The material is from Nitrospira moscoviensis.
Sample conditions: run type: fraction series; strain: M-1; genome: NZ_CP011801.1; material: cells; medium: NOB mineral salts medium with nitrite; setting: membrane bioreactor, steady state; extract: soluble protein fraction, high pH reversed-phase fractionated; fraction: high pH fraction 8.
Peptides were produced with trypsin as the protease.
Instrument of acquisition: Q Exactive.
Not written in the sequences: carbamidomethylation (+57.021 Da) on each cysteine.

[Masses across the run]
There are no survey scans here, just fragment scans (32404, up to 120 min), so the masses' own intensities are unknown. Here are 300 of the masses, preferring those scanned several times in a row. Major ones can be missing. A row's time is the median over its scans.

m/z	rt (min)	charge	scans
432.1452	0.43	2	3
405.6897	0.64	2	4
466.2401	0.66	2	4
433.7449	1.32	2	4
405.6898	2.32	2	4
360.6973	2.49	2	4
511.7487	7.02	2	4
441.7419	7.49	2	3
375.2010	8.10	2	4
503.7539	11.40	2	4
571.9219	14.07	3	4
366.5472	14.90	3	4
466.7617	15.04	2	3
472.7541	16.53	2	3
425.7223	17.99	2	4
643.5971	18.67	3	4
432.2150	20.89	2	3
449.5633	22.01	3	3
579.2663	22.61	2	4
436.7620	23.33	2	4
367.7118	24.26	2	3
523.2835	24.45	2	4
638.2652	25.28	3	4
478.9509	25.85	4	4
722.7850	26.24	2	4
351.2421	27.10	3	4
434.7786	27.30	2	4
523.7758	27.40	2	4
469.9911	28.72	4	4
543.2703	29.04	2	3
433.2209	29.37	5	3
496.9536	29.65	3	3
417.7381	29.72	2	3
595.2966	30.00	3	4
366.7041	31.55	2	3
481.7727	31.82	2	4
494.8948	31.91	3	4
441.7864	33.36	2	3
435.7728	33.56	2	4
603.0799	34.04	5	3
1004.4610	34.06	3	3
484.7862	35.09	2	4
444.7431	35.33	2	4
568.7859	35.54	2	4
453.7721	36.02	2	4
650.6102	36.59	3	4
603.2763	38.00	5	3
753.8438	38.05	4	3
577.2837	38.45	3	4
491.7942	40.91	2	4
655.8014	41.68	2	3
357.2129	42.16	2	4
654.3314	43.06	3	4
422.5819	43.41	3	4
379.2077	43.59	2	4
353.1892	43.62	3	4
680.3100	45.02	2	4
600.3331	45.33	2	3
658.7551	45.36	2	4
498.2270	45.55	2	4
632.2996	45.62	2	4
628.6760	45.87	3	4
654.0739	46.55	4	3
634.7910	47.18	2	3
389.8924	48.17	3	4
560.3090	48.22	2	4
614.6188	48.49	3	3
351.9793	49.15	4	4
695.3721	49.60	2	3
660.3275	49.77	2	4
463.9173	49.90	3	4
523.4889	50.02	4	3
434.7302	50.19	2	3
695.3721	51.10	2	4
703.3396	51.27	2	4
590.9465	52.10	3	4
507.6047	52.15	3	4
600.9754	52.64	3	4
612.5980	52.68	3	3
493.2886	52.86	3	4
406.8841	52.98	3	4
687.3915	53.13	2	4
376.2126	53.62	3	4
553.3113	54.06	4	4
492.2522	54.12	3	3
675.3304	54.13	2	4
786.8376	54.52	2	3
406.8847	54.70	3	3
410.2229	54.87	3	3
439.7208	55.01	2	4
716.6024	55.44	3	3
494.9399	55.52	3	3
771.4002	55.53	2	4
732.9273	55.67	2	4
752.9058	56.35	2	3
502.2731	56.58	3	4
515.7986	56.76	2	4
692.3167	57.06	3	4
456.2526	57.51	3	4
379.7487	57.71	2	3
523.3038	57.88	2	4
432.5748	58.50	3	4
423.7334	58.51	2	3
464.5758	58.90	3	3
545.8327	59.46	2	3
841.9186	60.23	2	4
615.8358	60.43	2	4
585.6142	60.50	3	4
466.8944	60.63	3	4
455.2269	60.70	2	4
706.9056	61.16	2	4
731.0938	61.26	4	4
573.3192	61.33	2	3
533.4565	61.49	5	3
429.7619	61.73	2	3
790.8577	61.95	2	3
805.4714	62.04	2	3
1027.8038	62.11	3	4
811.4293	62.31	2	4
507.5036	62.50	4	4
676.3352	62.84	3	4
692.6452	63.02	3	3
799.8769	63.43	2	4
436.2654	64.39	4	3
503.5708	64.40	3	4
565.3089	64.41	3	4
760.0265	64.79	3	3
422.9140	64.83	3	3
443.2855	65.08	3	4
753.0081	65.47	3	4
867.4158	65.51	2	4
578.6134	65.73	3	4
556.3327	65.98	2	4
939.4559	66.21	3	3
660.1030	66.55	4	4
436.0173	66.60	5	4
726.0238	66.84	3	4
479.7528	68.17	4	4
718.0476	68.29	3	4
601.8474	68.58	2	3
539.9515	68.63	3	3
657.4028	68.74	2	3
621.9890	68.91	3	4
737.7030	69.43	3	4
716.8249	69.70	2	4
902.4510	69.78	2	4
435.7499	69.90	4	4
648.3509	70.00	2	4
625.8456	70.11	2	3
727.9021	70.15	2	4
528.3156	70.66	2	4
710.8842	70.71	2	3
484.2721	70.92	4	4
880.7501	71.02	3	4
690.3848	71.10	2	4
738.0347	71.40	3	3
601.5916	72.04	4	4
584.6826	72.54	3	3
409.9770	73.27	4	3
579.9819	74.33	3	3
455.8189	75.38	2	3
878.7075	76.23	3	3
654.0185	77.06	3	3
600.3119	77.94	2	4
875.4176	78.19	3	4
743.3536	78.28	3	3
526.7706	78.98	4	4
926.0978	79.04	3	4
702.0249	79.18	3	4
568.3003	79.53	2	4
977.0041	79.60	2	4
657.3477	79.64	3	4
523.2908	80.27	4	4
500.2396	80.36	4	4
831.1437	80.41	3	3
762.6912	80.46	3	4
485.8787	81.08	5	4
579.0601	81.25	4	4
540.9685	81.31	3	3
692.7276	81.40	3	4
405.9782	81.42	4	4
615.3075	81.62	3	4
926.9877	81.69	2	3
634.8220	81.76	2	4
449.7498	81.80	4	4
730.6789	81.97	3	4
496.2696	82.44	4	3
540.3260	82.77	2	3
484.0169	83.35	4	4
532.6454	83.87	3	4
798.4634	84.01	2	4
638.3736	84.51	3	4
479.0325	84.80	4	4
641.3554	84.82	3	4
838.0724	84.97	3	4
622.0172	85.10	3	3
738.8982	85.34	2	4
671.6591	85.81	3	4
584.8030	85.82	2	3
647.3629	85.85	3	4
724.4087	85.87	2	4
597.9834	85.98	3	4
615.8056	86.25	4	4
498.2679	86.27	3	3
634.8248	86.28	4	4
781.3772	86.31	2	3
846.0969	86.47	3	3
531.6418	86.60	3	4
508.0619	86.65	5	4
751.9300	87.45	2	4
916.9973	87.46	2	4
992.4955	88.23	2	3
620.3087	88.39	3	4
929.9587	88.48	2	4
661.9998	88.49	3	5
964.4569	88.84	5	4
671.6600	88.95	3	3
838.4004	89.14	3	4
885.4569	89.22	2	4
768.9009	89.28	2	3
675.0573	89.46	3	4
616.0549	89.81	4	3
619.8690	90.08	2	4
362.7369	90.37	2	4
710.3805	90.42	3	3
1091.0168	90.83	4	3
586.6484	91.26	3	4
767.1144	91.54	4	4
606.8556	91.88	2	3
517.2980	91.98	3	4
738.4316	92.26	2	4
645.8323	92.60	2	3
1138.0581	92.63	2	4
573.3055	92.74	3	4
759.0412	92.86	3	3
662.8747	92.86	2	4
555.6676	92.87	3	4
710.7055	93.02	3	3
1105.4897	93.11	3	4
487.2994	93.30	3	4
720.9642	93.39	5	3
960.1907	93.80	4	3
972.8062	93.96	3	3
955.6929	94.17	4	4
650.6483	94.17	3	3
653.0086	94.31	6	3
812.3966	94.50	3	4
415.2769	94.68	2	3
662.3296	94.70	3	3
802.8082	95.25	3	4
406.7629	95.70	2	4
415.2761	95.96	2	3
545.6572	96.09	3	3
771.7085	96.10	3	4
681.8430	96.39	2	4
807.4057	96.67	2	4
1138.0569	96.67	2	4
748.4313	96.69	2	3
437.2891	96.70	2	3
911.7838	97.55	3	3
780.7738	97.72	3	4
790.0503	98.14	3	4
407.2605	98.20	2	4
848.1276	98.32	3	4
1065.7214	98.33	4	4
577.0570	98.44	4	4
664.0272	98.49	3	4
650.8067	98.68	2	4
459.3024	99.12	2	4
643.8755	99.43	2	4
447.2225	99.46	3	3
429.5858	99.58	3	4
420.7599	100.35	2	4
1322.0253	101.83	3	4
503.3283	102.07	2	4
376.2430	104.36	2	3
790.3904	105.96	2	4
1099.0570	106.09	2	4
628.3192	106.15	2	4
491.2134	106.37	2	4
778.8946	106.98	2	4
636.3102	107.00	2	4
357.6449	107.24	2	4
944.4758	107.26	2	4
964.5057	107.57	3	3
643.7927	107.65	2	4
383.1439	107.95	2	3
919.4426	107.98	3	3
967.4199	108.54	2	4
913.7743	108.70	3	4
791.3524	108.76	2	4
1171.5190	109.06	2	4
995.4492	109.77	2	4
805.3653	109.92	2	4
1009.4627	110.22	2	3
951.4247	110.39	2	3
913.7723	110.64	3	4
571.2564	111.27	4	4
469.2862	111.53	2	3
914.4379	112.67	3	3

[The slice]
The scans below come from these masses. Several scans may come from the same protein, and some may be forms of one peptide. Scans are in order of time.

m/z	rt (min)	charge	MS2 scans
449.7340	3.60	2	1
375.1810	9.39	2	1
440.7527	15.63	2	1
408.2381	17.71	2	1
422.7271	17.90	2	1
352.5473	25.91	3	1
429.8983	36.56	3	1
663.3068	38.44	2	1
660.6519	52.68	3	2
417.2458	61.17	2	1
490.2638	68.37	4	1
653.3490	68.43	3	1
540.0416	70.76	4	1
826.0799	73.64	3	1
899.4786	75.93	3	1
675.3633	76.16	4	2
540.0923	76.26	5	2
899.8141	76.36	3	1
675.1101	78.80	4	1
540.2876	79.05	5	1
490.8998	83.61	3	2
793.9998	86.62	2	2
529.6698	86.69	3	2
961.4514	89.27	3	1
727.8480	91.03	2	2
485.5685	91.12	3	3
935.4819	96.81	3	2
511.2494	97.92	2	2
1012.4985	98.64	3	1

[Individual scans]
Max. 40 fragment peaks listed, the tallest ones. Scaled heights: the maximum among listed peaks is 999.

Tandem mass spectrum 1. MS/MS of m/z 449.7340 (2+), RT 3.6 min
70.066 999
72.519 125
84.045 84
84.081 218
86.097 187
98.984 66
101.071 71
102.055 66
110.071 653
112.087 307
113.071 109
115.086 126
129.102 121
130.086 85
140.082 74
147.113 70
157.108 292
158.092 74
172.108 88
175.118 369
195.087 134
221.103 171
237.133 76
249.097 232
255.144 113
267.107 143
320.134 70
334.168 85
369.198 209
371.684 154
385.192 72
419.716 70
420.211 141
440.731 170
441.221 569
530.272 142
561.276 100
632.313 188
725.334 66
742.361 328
Proposed peptide: RPFEHGR (confidence 98%)
Source protein: Sulfurtransferase (NITMOv2_3597, A0A0K2GGM9)
What each peak is: y1 +R at 175.118, y3 +HG at 369.198, y6 +PFE at 742.361, y6²⁺ at 371.684, b4 at 530.272, b5²⁺ +H at 334.168, y1-H2O at 157.108, y1-NH3 at 158.092, y6-NH3 at 725.334, b2-NH3 at 237.133, p-H2O²⁺ at 440.731, p-NH3²⁺ at 441.221, int HG at 195.087, int EH-H2O at 249.097, int EH at 267.107, immonium P at 70.066, immonium E-H2O at 84.045, immonium E at 102.055, immonium H at 110.071, immonium R-NH3 at 112.087

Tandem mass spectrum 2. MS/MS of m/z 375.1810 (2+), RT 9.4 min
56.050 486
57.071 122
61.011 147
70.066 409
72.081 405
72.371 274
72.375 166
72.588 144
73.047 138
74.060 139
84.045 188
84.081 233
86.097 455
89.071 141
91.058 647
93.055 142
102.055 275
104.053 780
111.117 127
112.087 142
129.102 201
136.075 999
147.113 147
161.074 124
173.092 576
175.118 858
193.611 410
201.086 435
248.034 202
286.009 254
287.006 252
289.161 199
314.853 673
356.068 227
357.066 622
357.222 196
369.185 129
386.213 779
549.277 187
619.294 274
Proposed peptide: AEYPGGR (confidence 99%)
Source protein: Probable endolytic peptidoglycan transglycosylase RlpA (rlpA, A0A0K2GDM7)
What each peak is: y1 +R at 175.118, y3 +GG at 289.161, y4 +P at 386.213, y4²⁺ at 193.611, y5 +Y at 549.277, b2 +AE at 201.086, y4-NH3 at 369.185, a2 at 173.092, immonium P at 70.066, immonium E-H2O at 84.045, immonium E at 102.055, immonium R-NH3 at 112.087, immonium Y at 136.075

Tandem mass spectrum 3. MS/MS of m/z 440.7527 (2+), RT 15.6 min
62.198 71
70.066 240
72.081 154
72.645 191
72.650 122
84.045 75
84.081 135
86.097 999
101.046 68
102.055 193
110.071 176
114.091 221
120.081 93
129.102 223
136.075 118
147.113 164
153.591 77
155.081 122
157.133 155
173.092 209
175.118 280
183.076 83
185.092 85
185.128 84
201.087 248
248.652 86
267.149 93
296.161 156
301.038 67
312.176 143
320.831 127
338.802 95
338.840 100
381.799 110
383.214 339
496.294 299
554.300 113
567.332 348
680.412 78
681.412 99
Proposed peptide: EALALAHR (confidence 99%)
Source protein: D-alanine--D-alanine ligase (ddlB, A0A0K2G7W2)
What each peak is: y1 +R at 175.118, y2 +H at 312.176, y3 +A at 383.214, y4 +L at 496.294, y4²⁺ at 248.652, y5 +A at 567.332, y6 +L at 680.412, b2 +EA at 201.087, b2-H2O at 183.076, b3-H2O at 296.161, a1 at 102.055, a2 at 173.092, int AL-CO at 157.133, int AL at 185.128, immonium E-H2O at 84.045, immonium L/I at 86.097, immonium H at 110.071

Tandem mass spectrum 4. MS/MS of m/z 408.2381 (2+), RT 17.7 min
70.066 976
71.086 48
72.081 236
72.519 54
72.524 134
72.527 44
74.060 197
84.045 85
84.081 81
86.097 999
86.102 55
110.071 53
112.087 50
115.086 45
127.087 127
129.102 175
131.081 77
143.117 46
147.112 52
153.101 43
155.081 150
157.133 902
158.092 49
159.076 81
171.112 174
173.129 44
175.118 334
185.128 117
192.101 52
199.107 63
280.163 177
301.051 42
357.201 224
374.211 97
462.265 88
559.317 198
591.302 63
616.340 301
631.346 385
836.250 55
Proposed peptide: AIGSLAQR (confidence 85%)
Source protein: D-alanine--D-alanine ligase (ddlB, A0A0K2G7W2)
What each peak is: y1 +R at 175.118, y3 +AQ at 374.211, y6 +GSL at 631.346, b2 +AI at 185.128, y1-NH3 at 158.092, a2 at 157.133, int IG-CO at 143.117, int IG at 171.112, immonium Q-NH3 at 84.045, immonium L/I at 86.097, immonium R-NH3 at 112.087

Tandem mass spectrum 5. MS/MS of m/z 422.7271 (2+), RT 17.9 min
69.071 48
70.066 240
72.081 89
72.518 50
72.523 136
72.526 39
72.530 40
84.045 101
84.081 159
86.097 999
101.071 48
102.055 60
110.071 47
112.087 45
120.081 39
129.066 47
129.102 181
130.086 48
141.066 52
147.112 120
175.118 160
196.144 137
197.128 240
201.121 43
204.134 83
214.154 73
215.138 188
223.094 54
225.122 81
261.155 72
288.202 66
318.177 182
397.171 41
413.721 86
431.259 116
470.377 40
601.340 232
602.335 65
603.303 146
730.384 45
Proposed peptide: QLGDLGGGK (confidence 99%)
Source protein: Uncharacterized protein (NITMOv2_0666, A0A0K2G911)
What each peak is: y1 +K at 147.112, y2 +G at 204.134, y3 +G at 261.155, y4 +G at 318.177, y5 +L at 431.259, y7 +GD at 603.303, y1-H2O at 129.102, y1-NH3 at 130.086, b2-NH3 at 225.122, b4-NH3 at 397.171, a1 at 101.071, a2 at 214.154, p-H2O²⁺ at 413.721, immonium Q-NH3 at 84.045, immonium K-NH3 at 84.081, immonium L/I at 86.097

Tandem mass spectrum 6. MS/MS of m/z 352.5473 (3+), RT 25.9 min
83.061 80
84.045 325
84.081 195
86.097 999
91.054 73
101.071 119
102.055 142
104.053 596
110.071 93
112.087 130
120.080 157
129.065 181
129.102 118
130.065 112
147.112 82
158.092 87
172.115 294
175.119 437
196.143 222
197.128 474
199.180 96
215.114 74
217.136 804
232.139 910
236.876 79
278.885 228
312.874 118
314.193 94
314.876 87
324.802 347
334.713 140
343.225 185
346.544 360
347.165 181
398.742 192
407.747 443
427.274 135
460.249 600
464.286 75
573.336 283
Proposed peptide: QIEQILRR (confidence 99%)
Source protein: Sulfurtransferase (NITMOv2_3597, A0A0K2GGM9)
What each peak is: y1 +R at 175.119, y5²⁺ at 343.225, y6²⁺ +E at 407.747, y7²⁺ +I at 464.286, y1-NH3 at 158.092, y2-NH3 at 314.193, y3-NH3 at 427.274, y5-NH3²⁺ at 334.713, y6-H2O²⁺ at 398.742, a1 at 101.071, p-H2O³⁺ at 346.544, immonium E-H2O at 84.045, immonium L/I at 86.097, immonium E at 102.055, immonium R-NH3 at 112.087

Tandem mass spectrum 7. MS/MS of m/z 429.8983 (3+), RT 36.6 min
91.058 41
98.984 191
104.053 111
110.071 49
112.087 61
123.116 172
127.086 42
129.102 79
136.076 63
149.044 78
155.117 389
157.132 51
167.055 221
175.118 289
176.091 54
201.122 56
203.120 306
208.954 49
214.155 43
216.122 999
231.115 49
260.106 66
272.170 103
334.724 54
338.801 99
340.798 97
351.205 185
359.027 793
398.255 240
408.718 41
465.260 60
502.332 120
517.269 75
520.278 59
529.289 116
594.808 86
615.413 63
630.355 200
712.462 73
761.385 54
Proposed peptide: VMQIDLAEGRR (confidence 99%)
Source protein: Probable endolytic peptidoglycan transglycosylase RlpA (rlpA, A0A0K2GDM7)
What each peak is: y1 +R at 175.118, y6²⁺ at 351.205, y7²⁺ +D at 408.718, y8²⁺ +I at 465.260, y9²⁺ +Q at 529.289, y10²⁺ +M at 594.808, b2 +VM at 231.115, y9-H2O²⁺ at 520.278, a2 at 203.120, immonium M at 104.053, immonium R-NH3 at 112.087

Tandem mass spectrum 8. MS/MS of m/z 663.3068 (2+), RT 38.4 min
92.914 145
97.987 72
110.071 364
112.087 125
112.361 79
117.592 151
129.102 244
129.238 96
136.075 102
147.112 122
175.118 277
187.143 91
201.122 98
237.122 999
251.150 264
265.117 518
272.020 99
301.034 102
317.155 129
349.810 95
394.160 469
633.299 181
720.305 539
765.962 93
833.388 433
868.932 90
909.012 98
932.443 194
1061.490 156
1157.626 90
Proposed peptide: TYEVLGCEGAAR (confidence 90%)
Source protein: D-alanine--D-alanine ligase (ddlB, A0A0K2G7W2)
What each peak is: y1 +R at 175.118, y7 at 720.305, y8 +L at 833.388, y10 +EV at 1061.490, b2 +TY at 265.117, b3 +E at 394.160, a2 at 237.122, immonium R-NH3 at 112.087, immonium Y at 136.075

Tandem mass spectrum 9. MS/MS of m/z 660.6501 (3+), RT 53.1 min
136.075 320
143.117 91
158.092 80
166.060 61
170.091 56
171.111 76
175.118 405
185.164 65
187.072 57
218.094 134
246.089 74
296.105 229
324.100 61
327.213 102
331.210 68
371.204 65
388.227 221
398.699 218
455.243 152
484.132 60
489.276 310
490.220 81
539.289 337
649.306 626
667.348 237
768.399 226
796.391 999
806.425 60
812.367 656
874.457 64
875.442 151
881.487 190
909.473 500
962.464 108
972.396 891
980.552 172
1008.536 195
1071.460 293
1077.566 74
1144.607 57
Proposed peptide: GIRPDQELVCYCTGGVR (confidence 99%)
Source protein: Sulfurtransferase (NITMOv2_3597, A0A0K2GGM9)
What each peak is: y1 +R at 175.118, y3 +GV at 331.210, y4 +G at 388.227, y5 +T at 489.276, y6 +C at 649.306, y7 +Y at 812.367, y8 +C at 972.396, y9 +V at 1071.460, b2 +GI at 171.111, b3 +R at 327.213, b5 +PD at 539.289, b6 +Q at 667.348, b7 +E at 796.391, b7²⁺ at 398.699, b8 +L at 909.473, b8²⁺ at 455.243, b9 +V at 1008.536, y1-NH3 at 158.092, y4-NH3 at 371.204, a2 at 143.117, a7 at 768.399, a9 at 980.552, int CY-CO at 296.105, int CY at 324.100, int CYC at 484.132, immonium Y at 136.075

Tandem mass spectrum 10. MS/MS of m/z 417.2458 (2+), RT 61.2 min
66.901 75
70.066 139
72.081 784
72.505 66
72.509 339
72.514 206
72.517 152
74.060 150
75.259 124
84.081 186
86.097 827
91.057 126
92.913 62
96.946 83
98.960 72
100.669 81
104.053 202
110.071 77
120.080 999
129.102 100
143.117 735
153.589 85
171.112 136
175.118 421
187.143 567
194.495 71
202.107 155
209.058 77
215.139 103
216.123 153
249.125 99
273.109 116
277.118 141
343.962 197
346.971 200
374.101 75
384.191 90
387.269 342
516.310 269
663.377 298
Proposed peptide: GLFELVR (confidence 95%)
Source protein: Probable endolytic peptidoglycan transglycosylase RlpA (rlpA, A0A0K2GDM7)
What each peak is: y1 +R at 175.118, y3 +LV at 387.269, y4 +E at 516.310, y5 +F at 663.377, b2 +GL at 171.112, a2 at 143.117, int FE at 277.118, immonium V at 72.081, immonium L/I at 86.097, immonium F at 120.080

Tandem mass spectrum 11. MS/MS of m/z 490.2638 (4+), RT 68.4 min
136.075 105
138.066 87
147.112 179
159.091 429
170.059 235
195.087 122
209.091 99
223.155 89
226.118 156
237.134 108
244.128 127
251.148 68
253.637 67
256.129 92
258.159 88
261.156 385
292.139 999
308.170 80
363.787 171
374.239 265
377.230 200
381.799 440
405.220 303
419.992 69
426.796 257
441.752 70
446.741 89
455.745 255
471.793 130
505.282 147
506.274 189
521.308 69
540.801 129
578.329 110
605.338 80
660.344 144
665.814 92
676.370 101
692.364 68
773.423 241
Proposed peptide: PGHIPSAIHVAWNGFLNK (confidence 99%)
Source protein: Sulfurtransferase (NITMOv2_3597, A0A0K2GGM9)
What each peak is: y1 +K at 147.112, y2 +N at 261.156, y3 +L at 374.239, y4 +F at 521.308, y5 +G at 578.329, y6 +N at 692.364, b3 +PGH at 292.139, b4 +I at 405.220, b7 +PSA at 660.344, b8 +I at 773.423, b9²⁺ +H at 455.745, b10²⁺ +V at 505.282, b11²⁺ +A at 540.801, y2-NH3 at 244.128, b9-H2O²⁺ at 446.741, a4 at 377.230, int GH at 195.087, int HI-CO at 223.155, int HV at 237.134, int HI at 251.148, int PSA at 256.129, int GHI at 308.170, int PSAIH at 506.274, int PSAIHV at 605.338, immonium W at 159.091

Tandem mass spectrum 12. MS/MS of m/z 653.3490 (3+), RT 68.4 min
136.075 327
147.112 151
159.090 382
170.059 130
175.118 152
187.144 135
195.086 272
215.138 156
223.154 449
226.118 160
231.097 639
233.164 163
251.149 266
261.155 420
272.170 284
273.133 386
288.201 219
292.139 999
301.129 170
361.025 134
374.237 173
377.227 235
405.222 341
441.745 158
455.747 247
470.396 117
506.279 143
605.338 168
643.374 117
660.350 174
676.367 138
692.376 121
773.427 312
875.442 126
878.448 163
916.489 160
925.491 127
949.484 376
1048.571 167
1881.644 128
The same neutral mass as scan 11, at another charge and at about the same time. The peaks in common include that scan's b4, b7, b8, b9²⁺, y1, y2, y3 and y6.
Proposed peptide: PGHIPSAIHVAWNGFLNK (confidence 99%)
Source protein: Sulfurtransferase (NITMOv2_3597, A0A0K2GGM9)
What each peak is: y1 +K at 147.112, y2 +N at 261.155, y3 +L at 374.237, y6 +NGF at 692.376, y7 +W at 878.448, y8 +A at 949.484, b3 +PGH at 292.139, b4 +I at 405.222, b7 +PSA at 660.350, b8 +I at 773.427, b9²⁺ +H at 455.747, a4 at 377.227, int GH at 195.086, int HI-CO at 223.154, int HI at 251.149, int WN-CO at 273.133, int WN at 301.129, int PSAIHV at 605.338, immonium W at 159.090

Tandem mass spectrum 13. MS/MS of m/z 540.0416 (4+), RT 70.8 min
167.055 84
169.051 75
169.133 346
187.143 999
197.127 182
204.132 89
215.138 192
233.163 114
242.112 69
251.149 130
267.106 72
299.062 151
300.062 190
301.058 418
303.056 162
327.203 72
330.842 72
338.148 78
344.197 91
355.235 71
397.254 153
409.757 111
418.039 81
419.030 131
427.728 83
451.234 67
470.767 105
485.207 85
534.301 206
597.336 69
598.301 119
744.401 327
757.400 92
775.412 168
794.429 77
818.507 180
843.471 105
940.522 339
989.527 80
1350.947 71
Proposed peptide: TLSPLHVPSGPMPVFAEHLK (confidence 90%)
Source protein: Uncharacterized protein (NITMOv2_0666, A0A0K2G911)
What each peak is: y3 +HLK at 397.254, y5 +AE at 597.336, y6 +F at 744.401, y7 +V at 843.471, y8 +P at 940.522, y8²⁺ at 470.767, b2 +TL at 215.138, b10 at 989.527, b2-H2O at 197.127, a2 at 187.143, int PSG at 242.112, int LH at 251.149, int EH at 267.106, int AEH at 338.148, int PVF at 344.197

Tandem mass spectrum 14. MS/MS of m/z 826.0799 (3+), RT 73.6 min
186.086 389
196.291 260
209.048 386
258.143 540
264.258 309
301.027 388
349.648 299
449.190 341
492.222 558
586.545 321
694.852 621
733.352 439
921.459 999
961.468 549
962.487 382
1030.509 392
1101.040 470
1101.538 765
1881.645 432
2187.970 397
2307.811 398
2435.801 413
Proposed peptide: RGYDAVAIDVGDRLPQDLMDQK at M+1 (confidence 90%)
Source protein: D-alanine--D-alanine ligase (ddlB, A0A0K2G7W2)
What each peak is: b4 at 492.222, b7 +AVA at 733.352, b9 +ID at 961.468, b13²⁺ at 694.852, b17²⁺ at 921.459, b20²⁺ +LMD at 1101.040, y2-NH3 at 258.143, b20²⁺ M+1 at 1101.538

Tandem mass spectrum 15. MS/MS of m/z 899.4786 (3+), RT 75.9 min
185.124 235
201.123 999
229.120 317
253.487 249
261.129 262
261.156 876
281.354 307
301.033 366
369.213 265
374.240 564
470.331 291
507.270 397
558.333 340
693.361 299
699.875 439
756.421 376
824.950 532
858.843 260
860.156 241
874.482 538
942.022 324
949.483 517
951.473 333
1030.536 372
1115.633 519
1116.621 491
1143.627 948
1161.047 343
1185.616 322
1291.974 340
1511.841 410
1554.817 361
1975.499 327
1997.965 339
Against scan 11, this peptide measures about 738.39 Da heavier. Shared peaks include that scan's y2 and y3. Shifted by that mass, divided by the ion's charge: that scan's b3 to 1030.536 (b10 here), b4 to 1143.627 (b11 here), b8 to 1511.841 (b15 here), b9²⁺ to 824.950 (b16²⁺ here), b10²⁺ to 874.482 (b17²⁺ here).
Proposed peptide: EVSGIPRPGHIPSAIHVAWNGFLNK (confidence 90%)
Source protein: Sulfurtransferase (NITMOv2_3597, A0A0K2GGM9)
What each peak is: y2 +NK at 261.156, y3 +L at 374.240, y8 at 949.483, y10 +HV at 1185.616, b2 +EV at 229.120, b10 at 1030.536, b11 +I at 1143.627, b14²⁺ +PSA at 699.875, b15 +I at 1511.841, b15²⁺ at 756.421, b16²⁺ +H at 824.950, b17²⁺ +V at 874.482, a2 at 201.123, a11 at 1115.633, int IPSA at 369.213

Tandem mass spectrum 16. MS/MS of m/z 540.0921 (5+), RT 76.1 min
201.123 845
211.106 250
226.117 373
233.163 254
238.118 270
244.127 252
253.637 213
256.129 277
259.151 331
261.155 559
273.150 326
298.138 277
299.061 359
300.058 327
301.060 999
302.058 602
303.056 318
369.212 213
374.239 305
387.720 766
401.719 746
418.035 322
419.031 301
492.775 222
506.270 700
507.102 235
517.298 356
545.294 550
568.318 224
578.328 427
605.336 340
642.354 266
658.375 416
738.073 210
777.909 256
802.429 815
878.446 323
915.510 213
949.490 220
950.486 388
The same neutral mass as scan 15, at another charge and at about the same time. Shared peaks include scan 15's y2, y3 and y8.
Proposed peptide: EVSGIPRPGHIPSAIHVAWNGFLNK (confidence 60%)
Source protein: Sulfurtransferase (NITMOv2_3597, A0A0K2GGM9), if the peptide is right
What each peak is: y2 +NK at 261.155, y3 +L at 374.239, y5 +GF at 578.328, y7 +WN at 878.446, y8 +A at 949.490, y2-NH3 at 244.127, b2-H2O at 211.106, b3-H2O at 298.138, a2 at 201.123, int PSA-H2O at 238.118, int PSA at 256.129, int IPSA at 369.212, int PSAIH at 506.270, int PRPGH at 545.294, int PSAIHV at 605.336, int PRPGHI at 658.375

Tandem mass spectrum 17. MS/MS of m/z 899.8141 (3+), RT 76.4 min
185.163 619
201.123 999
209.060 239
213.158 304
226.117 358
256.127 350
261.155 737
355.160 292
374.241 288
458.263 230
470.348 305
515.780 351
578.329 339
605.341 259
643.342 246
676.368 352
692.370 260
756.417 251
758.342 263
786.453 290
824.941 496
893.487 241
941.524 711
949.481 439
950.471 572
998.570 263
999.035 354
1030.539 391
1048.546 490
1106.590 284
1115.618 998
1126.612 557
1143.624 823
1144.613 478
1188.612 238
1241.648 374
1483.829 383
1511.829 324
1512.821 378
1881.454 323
Proposed peptide: EVSGIPRPGHIPSAIHVAWNGFLNK at M+1 (confidence 85%)
Source protein: Sulfurtransferase (NITMOv2_3597, A0A0K2GGM9)
What each peak is: y2 +NK at 261.155, y3 +L at 374.241, y5 +GF at 578.329, y6 +N at 692.370, y8 +AW at 949.481, y9 +V at 1048.546, b9 at 893.487, b10 +H at 1030.539, b11 +I at 1143.624, b15 at 1511.829, b15²⁺ at 756.417, b16²⁺ +H at 824.941, b4-H2O at 355.160, a2 at 201.123, a15 at 1483.829, int PSA at 256.127, int PSAIHV at 605.341, b15 M+1 at 1512.821

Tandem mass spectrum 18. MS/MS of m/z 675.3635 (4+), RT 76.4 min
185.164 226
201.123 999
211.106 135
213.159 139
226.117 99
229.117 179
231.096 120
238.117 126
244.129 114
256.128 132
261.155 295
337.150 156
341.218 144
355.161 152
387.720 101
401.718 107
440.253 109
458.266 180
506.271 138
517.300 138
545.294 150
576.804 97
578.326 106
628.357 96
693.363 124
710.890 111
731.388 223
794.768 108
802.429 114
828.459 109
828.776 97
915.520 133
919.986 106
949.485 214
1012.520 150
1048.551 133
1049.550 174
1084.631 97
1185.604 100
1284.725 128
Proposed peptide: EVSGIPRPGHIPSAIHVAWNGFLNK at M+2 (confidence 90%)
Source protein: Sulfurtransferase (NITMOv2_3597, A0A0K2GGM9)
What each peak is: y2 +NK at 261.155, y5 +GFL at 578.326, y8 +AWN at 949.485, y9 +V at 1048.551, y10 +H at 1185.604, b2 +EV at 229.117, y2-NH3 at 244.129, b2-H2O at 211.106, b4-H2O at 355.161, b10-H2O at 1012.520, a2 at 201.123, int PSA-H2O at 238.117, int PSA at 256.128, int PSAIH at 506.271, int PRPGH at 545.294, y9 M+1 at 1049.550

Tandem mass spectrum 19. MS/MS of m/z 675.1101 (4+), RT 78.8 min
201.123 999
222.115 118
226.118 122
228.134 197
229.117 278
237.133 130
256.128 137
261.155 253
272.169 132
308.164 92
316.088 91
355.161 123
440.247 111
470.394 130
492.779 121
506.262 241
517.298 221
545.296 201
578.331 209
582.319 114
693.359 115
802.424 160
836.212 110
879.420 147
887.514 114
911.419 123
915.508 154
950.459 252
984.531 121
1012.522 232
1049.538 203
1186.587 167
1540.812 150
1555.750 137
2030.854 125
Compared with scan 15, the neutral mass is about 1.00 Da heavier. Shared peaks include scan 15's b2 and y2. Moved by the same mass: scan 15's y8 to 950.459, y10 to 1186.587.
Proposed peptide: EVSGIPRPGHIPSAIHVAWN(+0.98)GFLNK (confidence 90%)
Source protein: Sulfurtransferase (NITMOv2_3597, A0A0K2GGM9)
What each peak is: y2 +NK at 261.155, y5 +GFL at 578.331, y6 +N(+0.98) at 693.359, y7 +W at 879.420, y8 +A at 950.459, y9 +V at 1049.538, y10 +H at 1186.587, b2 +EV at 229.117, b4-H2O at 355.161, b10-H2O at 1012.522, a2 at 201.123, int LN at 228.134, int HV at 237.133, int PSA at 256.128, int PRPGH at 545.296

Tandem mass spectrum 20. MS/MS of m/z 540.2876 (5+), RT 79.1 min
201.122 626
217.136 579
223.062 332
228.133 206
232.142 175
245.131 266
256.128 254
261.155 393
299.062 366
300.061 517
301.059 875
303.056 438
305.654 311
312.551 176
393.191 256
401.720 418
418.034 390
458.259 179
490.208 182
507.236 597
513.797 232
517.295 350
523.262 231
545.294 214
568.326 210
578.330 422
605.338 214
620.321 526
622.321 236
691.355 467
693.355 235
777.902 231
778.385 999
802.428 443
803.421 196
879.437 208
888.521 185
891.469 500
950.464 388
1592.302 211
The same neutral mass as scan 19, in a different charge state and at about the same time. The peaks in common include scan 19's y2, y5, y6, y7 and y8.
Proposed peptide: EVSGIPRPGHIPSAIHVAWN(+0.98)GFLNK (confidence 90%)
Source protein: Sulfurtransferase (NITMOv2_3597, A0A0K2GGM9)
What each peak is: y2 +NK at 261.155, y5 +GFL at 578.330, y6 +N(+0.98) at 693.355, y7 +W at 879.437, y8 +A at 950.464, y14²⁺ at 777.902, b14-NH3²⁺ at 691.355, a2 at 201.122, int PSA at 256.128, int PRPGH at 545.294, int PSAIHV at 605.338

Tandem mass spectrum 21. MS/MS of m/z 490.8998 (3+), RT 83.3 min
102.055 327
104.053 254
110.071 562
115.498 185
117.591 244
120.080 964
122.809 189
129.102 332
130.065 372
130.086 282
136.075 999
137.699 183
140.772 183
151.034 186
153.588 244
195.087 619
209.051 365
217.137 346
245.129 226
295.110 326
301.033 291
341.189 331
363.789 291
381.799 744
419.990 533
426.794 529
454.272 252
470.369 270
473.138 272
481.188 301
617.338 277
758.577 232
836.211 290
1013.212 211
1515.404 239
Proposed peptide: M(+15.99)FWMLEYLGHK (confidence 98%)
Source protein: Sulfurtransferase (NITMOv2_3597, A0A0K2GGM9)
What each peak is: y3 +GHK at 341.189, y4 +L at 454.272, y5 +Y at 617.338, b2 +M(+15.99)F at 295.110, b3 +W at 481.188, y1-H2O at 129.102, y1-NH3 at 130.086, immonium E at 102.055, immonium M at 104.053, immonium H at 110.071, immonium F at 120.080, immonium Y at 136.075

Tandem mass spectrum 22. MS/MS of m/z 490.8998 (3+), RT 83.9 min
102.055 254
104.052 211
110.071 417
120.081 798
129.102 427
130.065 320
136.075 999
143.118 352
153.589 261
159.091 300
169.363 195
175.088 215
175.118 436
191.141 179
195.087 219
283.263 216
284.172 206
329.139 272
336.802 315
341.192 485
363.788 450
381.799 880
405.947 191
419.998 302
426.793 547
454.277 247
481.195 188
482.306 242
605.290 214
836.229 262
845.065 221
The same precursor as scan 21. Recurring here: scan 21's b3, y3 and y4.
Proposed peptide: M(+15.99)FWMLEYLGHK (confidence 50%); or MFWM(+15.99)LEYLGHK (confidence 35%)
Source protein: Sulfurtransferase (NITMOv2_3597, A0A0K2GGM9)
What each peak is for the leading candidate: y2 +HK at 284.172, y3 +G at 341.192, y4 +L at 454.277, b3 +M(+15.99)FW at 481.195, y1-H2O at 129.102, immonium E at 102.055, immonium M at 104.052, immonium H at 110.071, immonium F at 120.081, immonium Y at 136.075, immonium W at 159.091

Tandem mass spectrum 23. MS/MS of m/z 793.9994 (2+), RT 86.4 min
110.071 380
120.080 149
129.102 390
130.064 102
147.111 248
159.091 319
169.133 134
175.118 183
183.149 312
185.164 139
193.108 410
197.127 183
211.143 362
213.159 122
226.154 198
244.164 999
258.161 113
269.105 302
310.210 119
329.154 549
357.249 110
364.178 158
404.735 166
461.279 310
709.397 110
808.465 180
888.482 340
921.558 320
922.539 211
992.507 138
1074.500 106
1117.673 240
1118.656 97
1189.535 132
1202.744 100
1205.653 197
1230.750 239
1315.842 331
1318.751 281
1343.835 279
Proposed peptide: RGDPIGLVLPVLLPK (confidence 99%)
Source protein: Uncharacterized protein (NITMOv2_3355, A0A0K2GGJ7)
What each peak is: y1 +K at 147.111, y2 +P at 244.164, y3 +L at 357.249, b3 +RGD at 329.154, b7 at 709.397, b8 +V at 808.465, b8²⁺ at 404.735, b9 +L at 921.558, b9²⁺ at 461.279, b11 +PV at 1117.673, b12 +L at 1230.750, b13 +L at 1343.835, y1-H2O at 129.102, y2-H2O at 226.154, a13 at 1315.842, int VLP at 310.210

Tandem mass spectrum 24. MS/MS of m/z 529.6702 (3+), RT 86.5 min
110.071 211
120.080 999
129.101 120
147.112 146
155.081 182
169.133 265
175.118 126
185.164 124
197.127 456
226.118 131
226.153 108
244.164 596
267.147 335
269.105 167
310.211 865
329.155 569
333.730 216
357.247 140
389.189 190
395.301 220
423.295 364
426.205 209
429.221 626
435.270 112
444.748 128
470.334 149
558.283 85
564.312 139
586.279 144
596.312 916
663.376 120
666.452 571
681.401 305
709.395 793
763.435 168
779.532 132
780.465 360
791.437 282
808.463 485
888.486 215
Same neutral mass as scan 23, in a different charge state and at about the same time. Shared peaks include that scan's b3, b7, b8, y1, y2 and y3.
Proposed peptide: RGDPIGLVLPVLLPK (confidence 99%)
Source protein: Uncharacterized protein (NITMOv2_3355, A0A0K2GGJ7)
What each peak is: y1 +K at 147.112, y2 +P at 244.164, y3 +L at 357.247, y4 +L at 470.334, y6 +PV at 666.452, y6²⁺ at 333.730, y7 +L at 779.532, b3 +RGD at 329.155, b4 +P at 426.205, b6 +IG at 596.312, b7 +L at 709.395, b8 +V at 808.463, y1-H2O at 129.101, y2-H2O at 226.153, b8-NH3 at 791.437, a7 at 681.401, a8 at 780.465, int PV-CO at 169.133, int PV at 197.127, int VLP at 310.211, int LVLP at 423.295

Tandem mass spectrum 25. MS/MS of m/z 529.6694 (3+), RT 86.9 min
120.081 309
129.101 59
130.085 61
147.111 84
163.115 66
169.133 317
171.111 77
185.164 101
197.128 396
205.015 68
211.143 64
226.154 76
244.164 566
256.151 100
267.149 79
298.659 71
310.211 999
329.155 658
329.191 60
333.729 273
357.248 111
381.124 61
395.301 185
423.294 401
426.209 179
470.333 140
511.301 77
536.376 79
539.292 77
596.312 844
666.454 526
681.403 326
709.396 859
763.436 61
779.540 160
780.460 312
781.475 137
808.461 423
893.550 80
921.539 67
The same neutral mass as scan 23, at another charge and at about the same time. Recurring here: that scan's b3, b7, b8, b9, y1, y2 and y3.
Proposed peptide: RGDPIGLVLPVLLPK (confidence 99%)
Source protein: Uncharacterized protein (NITMOv2_3355, A0A0K2GGJ7)
What each peak is: y1 +K at 147.111, y2 +P at 244.164, y3 +L at 357.248, y4 +L at 470.333, y6 +PV at 666.454, y6²⁺ at 333.729, y7 +L at 779.540, b3 +RGD at 329.155, b4 +P at 426.209, b5 +I at 539.292, b6 +G at 596.312, b6²⁺ at 298.659, b7 +L at 709.396, b8 +V at 808.461, b9 +L at 921.539, y1-H2O at 129.101, y1-NH3 at 130.085, y2-H2O at 226.154, a7 at 681.403, a9 at 893.550, int PV-CO at 169.133, int IG at 171.111, int PV at 197.128, int PI at 211.143, int VLP at 310.211, int LVLP at 423.294

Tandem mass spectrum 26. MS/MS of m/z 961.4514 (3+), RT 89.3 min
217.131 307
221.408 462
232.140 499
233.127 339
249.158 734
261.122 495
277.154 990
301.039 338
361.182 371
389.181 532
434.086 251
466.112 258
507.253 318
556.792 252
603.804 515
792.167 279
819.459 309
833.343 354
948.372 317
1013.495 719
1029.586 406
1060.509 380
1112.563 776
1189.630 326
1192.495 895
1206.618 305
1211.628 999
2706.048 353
Proposed peptide: RLGINQDSEVVIYSNPFDNWGDEGR at M+2 (confidence 65%); or RLGINQDSEVVIYSN(+0.98)PFDNWGDEGR at M+1 (confidence 25%)
Source protein: Sulfurtransferase (NITMOv2_3597, A0A0K2GGM9)
What each peak is for the leading candidate: y2 +GR at 232.140, y3 +E at 361.182, y7 at 833.343, y8 +D at 948.372, y10 +PF at 1192.495, b9 at 1013.495, b9²⁺ at 507.253, b10 +V at 1112.563, b10²⁺ at 556.792, b11 +V at 1211.628, int IY-CO at 249.158, int IY at 277.154

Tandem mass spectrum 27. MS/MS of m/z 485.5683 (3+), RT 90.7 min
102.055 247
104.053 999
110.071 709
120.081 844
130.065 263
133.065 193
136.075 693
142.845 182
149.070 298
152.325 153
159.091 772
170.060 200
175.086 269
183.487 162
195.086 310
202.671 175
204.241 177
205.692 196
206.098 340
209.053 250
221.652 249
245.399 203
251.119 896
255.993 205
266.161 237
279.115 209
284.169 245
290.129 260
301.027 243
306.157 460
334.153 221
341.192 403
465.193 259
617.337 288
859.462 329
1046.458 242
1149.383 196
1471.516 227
Relative to scan 21, this peptide measures about 15.99 Da lighter. The peaks in common include that scan's y3 and y5. Shifted by that mass: scan 21's b2 to 279.115, b3 to 465.193.
Proposed peptide: MFWMLEYLGHK (confidence 99%)
Source protein: Sulfurtransferase (NITMOv2_3597, A0A0K2GGM9)
What each peak is: y2 +HK at 284.169, y3 +G at 341.192, y5 +YL at 617.337, y7 +LE at 859.462, b2 +MF at 279.115, b3 +W at 465.193, y2-H2O at 266.161, a2 at 251.119, int GH at 195.086, int FW-CO at 306.157, int FW at 334.153, immonium E at 102.055, immonium M at 104.053, immonium H at 110.071, immonium F at 120.081, immonium Y at 136.075, immonium W at 159.091

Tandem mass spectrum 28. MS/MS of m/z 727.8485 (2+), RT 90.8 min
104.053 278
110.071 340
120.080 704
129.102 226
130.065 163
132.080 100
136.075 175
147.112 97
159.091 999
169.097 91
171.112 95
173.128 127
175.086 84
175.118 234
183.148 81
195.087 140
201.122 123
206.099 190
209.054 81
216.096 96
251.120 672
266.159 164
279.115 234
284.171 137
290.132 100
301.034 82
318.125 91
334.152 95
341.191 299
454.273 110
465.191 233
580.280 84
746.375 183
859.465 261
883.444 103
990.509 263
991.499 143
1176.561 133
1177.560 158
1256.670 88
Same neutral mass as scan 27, in a different charge state and at about the same time. Recurring here: that scan's b2, b3, y2, y3 and y7.
Proposed peptide: MFWMLEYLGHK (confidence 99%)
Source protein: Sulfurtransferase (NITMOv2_3597, A0A0K2GGM9)
What each peak is: y1 +K at 147.112, y2 +H at 284.171, y3 +G at 341.191, y4 +L at 454.273, y6 +EY at 746.375, y7 +L at 859.465, y8 +M at 990.509, y9 +W at 1176.561, b2 +MF at 279.115, b3 +W at 465.191, y1-H2O at 129.102, y2-H2O at 266.159, y9-NH3²⁺ at 580.280, a2 at 251.120, int LG at 171.112, int GH at 195.087, int WM-CO at 290.132, int WM at 318.125, int FW at 334.152, immonium M at 104.053, immonium H at 110.071, immonium F at 120.080, immonium Y at 136.075, immonium W at 159.091, y9 M+1 at 1177.560

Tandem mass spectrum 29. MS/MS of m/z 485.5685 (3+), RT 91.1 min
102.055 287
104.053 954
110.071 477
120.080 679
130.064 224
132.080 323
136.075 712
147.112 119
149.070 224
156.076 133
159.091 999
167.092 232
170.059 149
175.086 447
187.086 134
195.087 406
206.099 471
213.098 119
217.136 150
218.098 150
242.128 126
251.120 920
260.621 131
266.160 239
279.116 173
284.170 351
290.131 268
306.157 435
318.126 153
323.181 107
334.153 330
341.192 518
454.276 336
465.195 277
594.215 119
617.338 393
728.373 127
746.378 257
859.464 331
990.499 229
The same precursor as scan 27 and at about the same time. Recurring here: scan 27's b2, b3, y2, y3, y5 and y7.
Proposed peptide: MFWMLEYLGHK (confidence 99%)
Source protein: Sulfurtransferase (NITMOv2_3597, A0A0K2GGM9)
What each peak is: y1 +K at 147.112, y2 +H at 284.170, y3 +G at 341.192, y4 +L at 454.276, y5 +Y at 617.338, y6 +E at 746.378, y7 +L at 859.464, y8 +M at 990.499, b2 +MF at 279.116, b3 +W at 465.195, y2-H2O at 266.160, y3-H2O at 323.181, y6-H2O at 728.373, a2 at 251.120, int GH-CO at 167.092, int GH at 195.087, int WM-CO at 290.131, int FW-CO at 306.157, int WM at 318.126, int FW at 334.153, immonium E at 102.055, immonium M at 104.053, immonium H at 110.071, immonium F at 120.080, immonium Y at 136.075, immonium W at 159.091

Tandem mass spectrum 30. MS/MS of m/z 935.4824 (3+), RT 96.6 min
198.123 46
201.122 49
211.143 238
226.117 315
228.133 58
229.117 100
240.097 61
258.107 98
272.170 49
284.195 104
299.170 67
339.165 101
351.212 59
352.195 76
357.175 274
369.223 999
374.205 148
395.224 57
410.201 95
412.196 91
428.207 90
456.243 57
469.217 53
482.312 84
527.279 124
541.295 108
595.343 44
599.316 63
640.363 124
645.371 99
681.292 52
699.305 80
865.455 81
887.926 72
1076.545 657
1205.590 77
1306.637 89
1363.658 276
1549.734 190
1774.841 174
Proposed peptide: no reliable match

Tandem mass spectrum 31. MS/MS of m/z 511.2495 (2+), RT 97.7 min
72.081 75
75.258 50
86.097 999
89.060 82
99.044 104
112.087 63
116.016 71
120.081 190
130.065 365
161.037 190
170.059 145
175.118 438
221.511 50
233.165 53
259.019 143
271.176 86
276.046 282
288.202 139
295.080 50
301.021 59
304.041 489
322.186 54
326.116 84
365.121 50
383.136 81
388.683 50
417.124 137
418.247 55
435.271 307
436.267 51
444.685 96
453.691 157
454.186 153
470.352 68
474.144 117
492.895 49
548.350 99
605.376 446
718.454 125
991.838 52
Proposed peptide: no confident match

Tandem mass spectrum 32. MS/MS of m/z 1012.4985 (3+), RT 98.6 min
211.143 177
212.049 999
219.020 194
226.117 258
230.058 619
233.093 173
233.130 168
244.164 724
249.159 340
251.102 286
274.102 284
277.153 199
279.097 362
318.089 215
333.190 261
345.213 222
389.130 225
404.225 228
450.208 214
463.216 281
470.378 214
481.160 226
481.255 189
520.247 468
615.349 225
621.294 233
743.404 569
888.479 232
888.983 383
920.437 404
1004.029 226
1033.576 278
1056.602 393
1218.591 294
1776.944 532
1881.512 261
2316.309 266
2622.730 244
Proposed peptide: YDSDAMVEAYIPGHEVTVSLLGAAAQTPK at M+2 (confidence 90%)
Source protein: D-alanine--D-alanine ligase (ddlB, A0A0K2G7W2)
What each peak is: y2 +PK at 244.164, y3 +T at 345.213, y6 +AAQ at 615.349, y8 +GA at 743.404, y11 +SLL at 1056.602, y18²⁺ at 888.479, b2 +YD at 279.097, b4 +SD at 481.160, a2 at 251.102, int SDA at 274.102, int DSDA at 389.130, int VEAY at 463.216, int PGHEV at 520.247, int PGHEVT at 621.294, y18²⁺ M+1 at 888.983

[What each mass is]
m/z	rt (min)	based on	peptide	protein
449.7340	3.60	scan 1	RPFEHGR	Sulfurtransferase (A0A0K2GGM9)
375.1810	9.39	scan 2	AEYPGGR	rlpA
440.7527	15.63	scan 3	EALALAHR	ddlB
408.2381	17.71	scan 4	AIGSLAQR	ddlB
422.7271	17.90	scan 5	QLGDLGGGK	Uncharacterized protein (A0A0K2G911)
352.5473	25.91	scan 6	QIEQILRR	Sulfurtransferase (A0A0K2GGM9)
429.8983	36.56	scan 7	VMQIDLAEGRR	rlpA
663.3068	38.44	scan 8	TYEVLGCEGAAR	ddlB
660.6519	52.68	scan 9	GIRPDQELVCYCTGGVR	Sulfurtransferase (A0A0K2GGM9)
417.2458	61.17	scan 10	GLFELVR	rlpA
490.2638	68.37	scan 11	PGHIPSAIHVAWNGFLNK	Sulfurtransferase (A0A0K2GGM9)
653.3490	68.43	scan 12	PGHIPSAIHVAWNGFLNK	Sulfurtransferase (A0A0K2GGM9)
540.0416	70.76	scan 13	TLSPLHVPSGPMPVFAEHLK	Uncharacterized protein (A0A0K2G911)
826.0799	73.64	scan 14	RGYDAVAIDVGDRLPQDLMDQK at M+1	ddlB
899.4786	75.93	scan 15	EVSGIPRPGHIPSAIHVAWNGFLNK	Sulfurtransferase (A0A0K2GGM9)
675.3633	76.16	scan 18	EVSGIPRPGHIPSAIHVAWNGFLNK at M+2	Sulfurtransferase (A0A0K2GGM9)
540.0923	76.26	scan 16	EVSGIPRPGHIPSAIHVAWNGFLNK (uncertain)	Sulfurtransferase (A0A0K2GGM9), if the peptide is right
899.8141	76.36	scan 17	EVSGIPRPGHIPSAIHVAWNGFLNK at M+1	Sulfurtransferase (A0A0K2GGM9)
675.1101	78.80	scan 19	EVSGIPRPGHIPSAIHVAWN(+0.98)GFLNK	Sulfurtransferase (A0A0K2GGM9)
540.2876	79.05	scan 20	EVSGIPRPGHIPSAIHVAWN(+0.98)GFLNK	Sulfurtransferase (A0A0K2GGM9)
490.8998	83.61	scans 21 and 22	M(+15.99)FWMLEYLGHK	Sulfurtransferase (A0A0K2GGM9)
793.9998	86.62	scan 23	RGDPIGLVLPVLLPK	Uncharacterized protein (A0A0K2GGJ7)
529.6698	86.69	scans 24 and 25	RGDPIGLVLPVLLPK	Uncharacterized protein (A0A0K2GGJ7)
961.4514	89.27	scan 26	RLGINQDSEVVIYSNPFDNWGDEGR at M+2 (uncertain)	Sulfurtransferase (A0A0K2GGM9)
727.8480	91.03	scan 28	MFWMLEYLGHK	Sulfurtransferase (A0A0K2GGM9)
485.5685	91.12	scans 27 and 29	MFWMLEYLGHK	Sulfurtransferase (A0A0K2GGM9)
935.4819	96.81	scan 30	unknown	-
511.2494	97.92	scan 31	unknown	-
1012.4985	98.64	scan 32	YDSDAMVEAYIPGHEVTVSLLGAAAQTPK at M+2	ddlB

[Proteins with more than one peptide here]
- Scans 1, 6, 9, 11, 12, 15, 17, 18, 19, 20, 21, 22, 26, 27, 28 and 29: 7 peptides of Sulfurtransferase (NITMOv2_3597, A0A0K2GGM9). These scans cover residues 66-108, 125-131, 180-204 and 222-238 of its 292 residues. Scan 16 may belong here too.
- Scans 2, 7 and 10: 3 peptides of Probable endolytic peptidoglycan transglycosylase RlpA (rlpA, A0A0K2GDM7). These scans cover residues 163-187 of its 224 residues.
- Scans 3, 4, 8, 14 and 32: 5 peptides of D-alanine--D-alanine ligase (ddlB, A0A0K2G7W2). These scans cover residues 40-61, 169-205 and 245-264 of its 329 residues.
- Scans 5 and 13: 2 peptides of Uncharacterized protein (NITMOv2_0666, A0A0K2G911). These scans cover residues 70-78 and 115-134 of its 232 residues.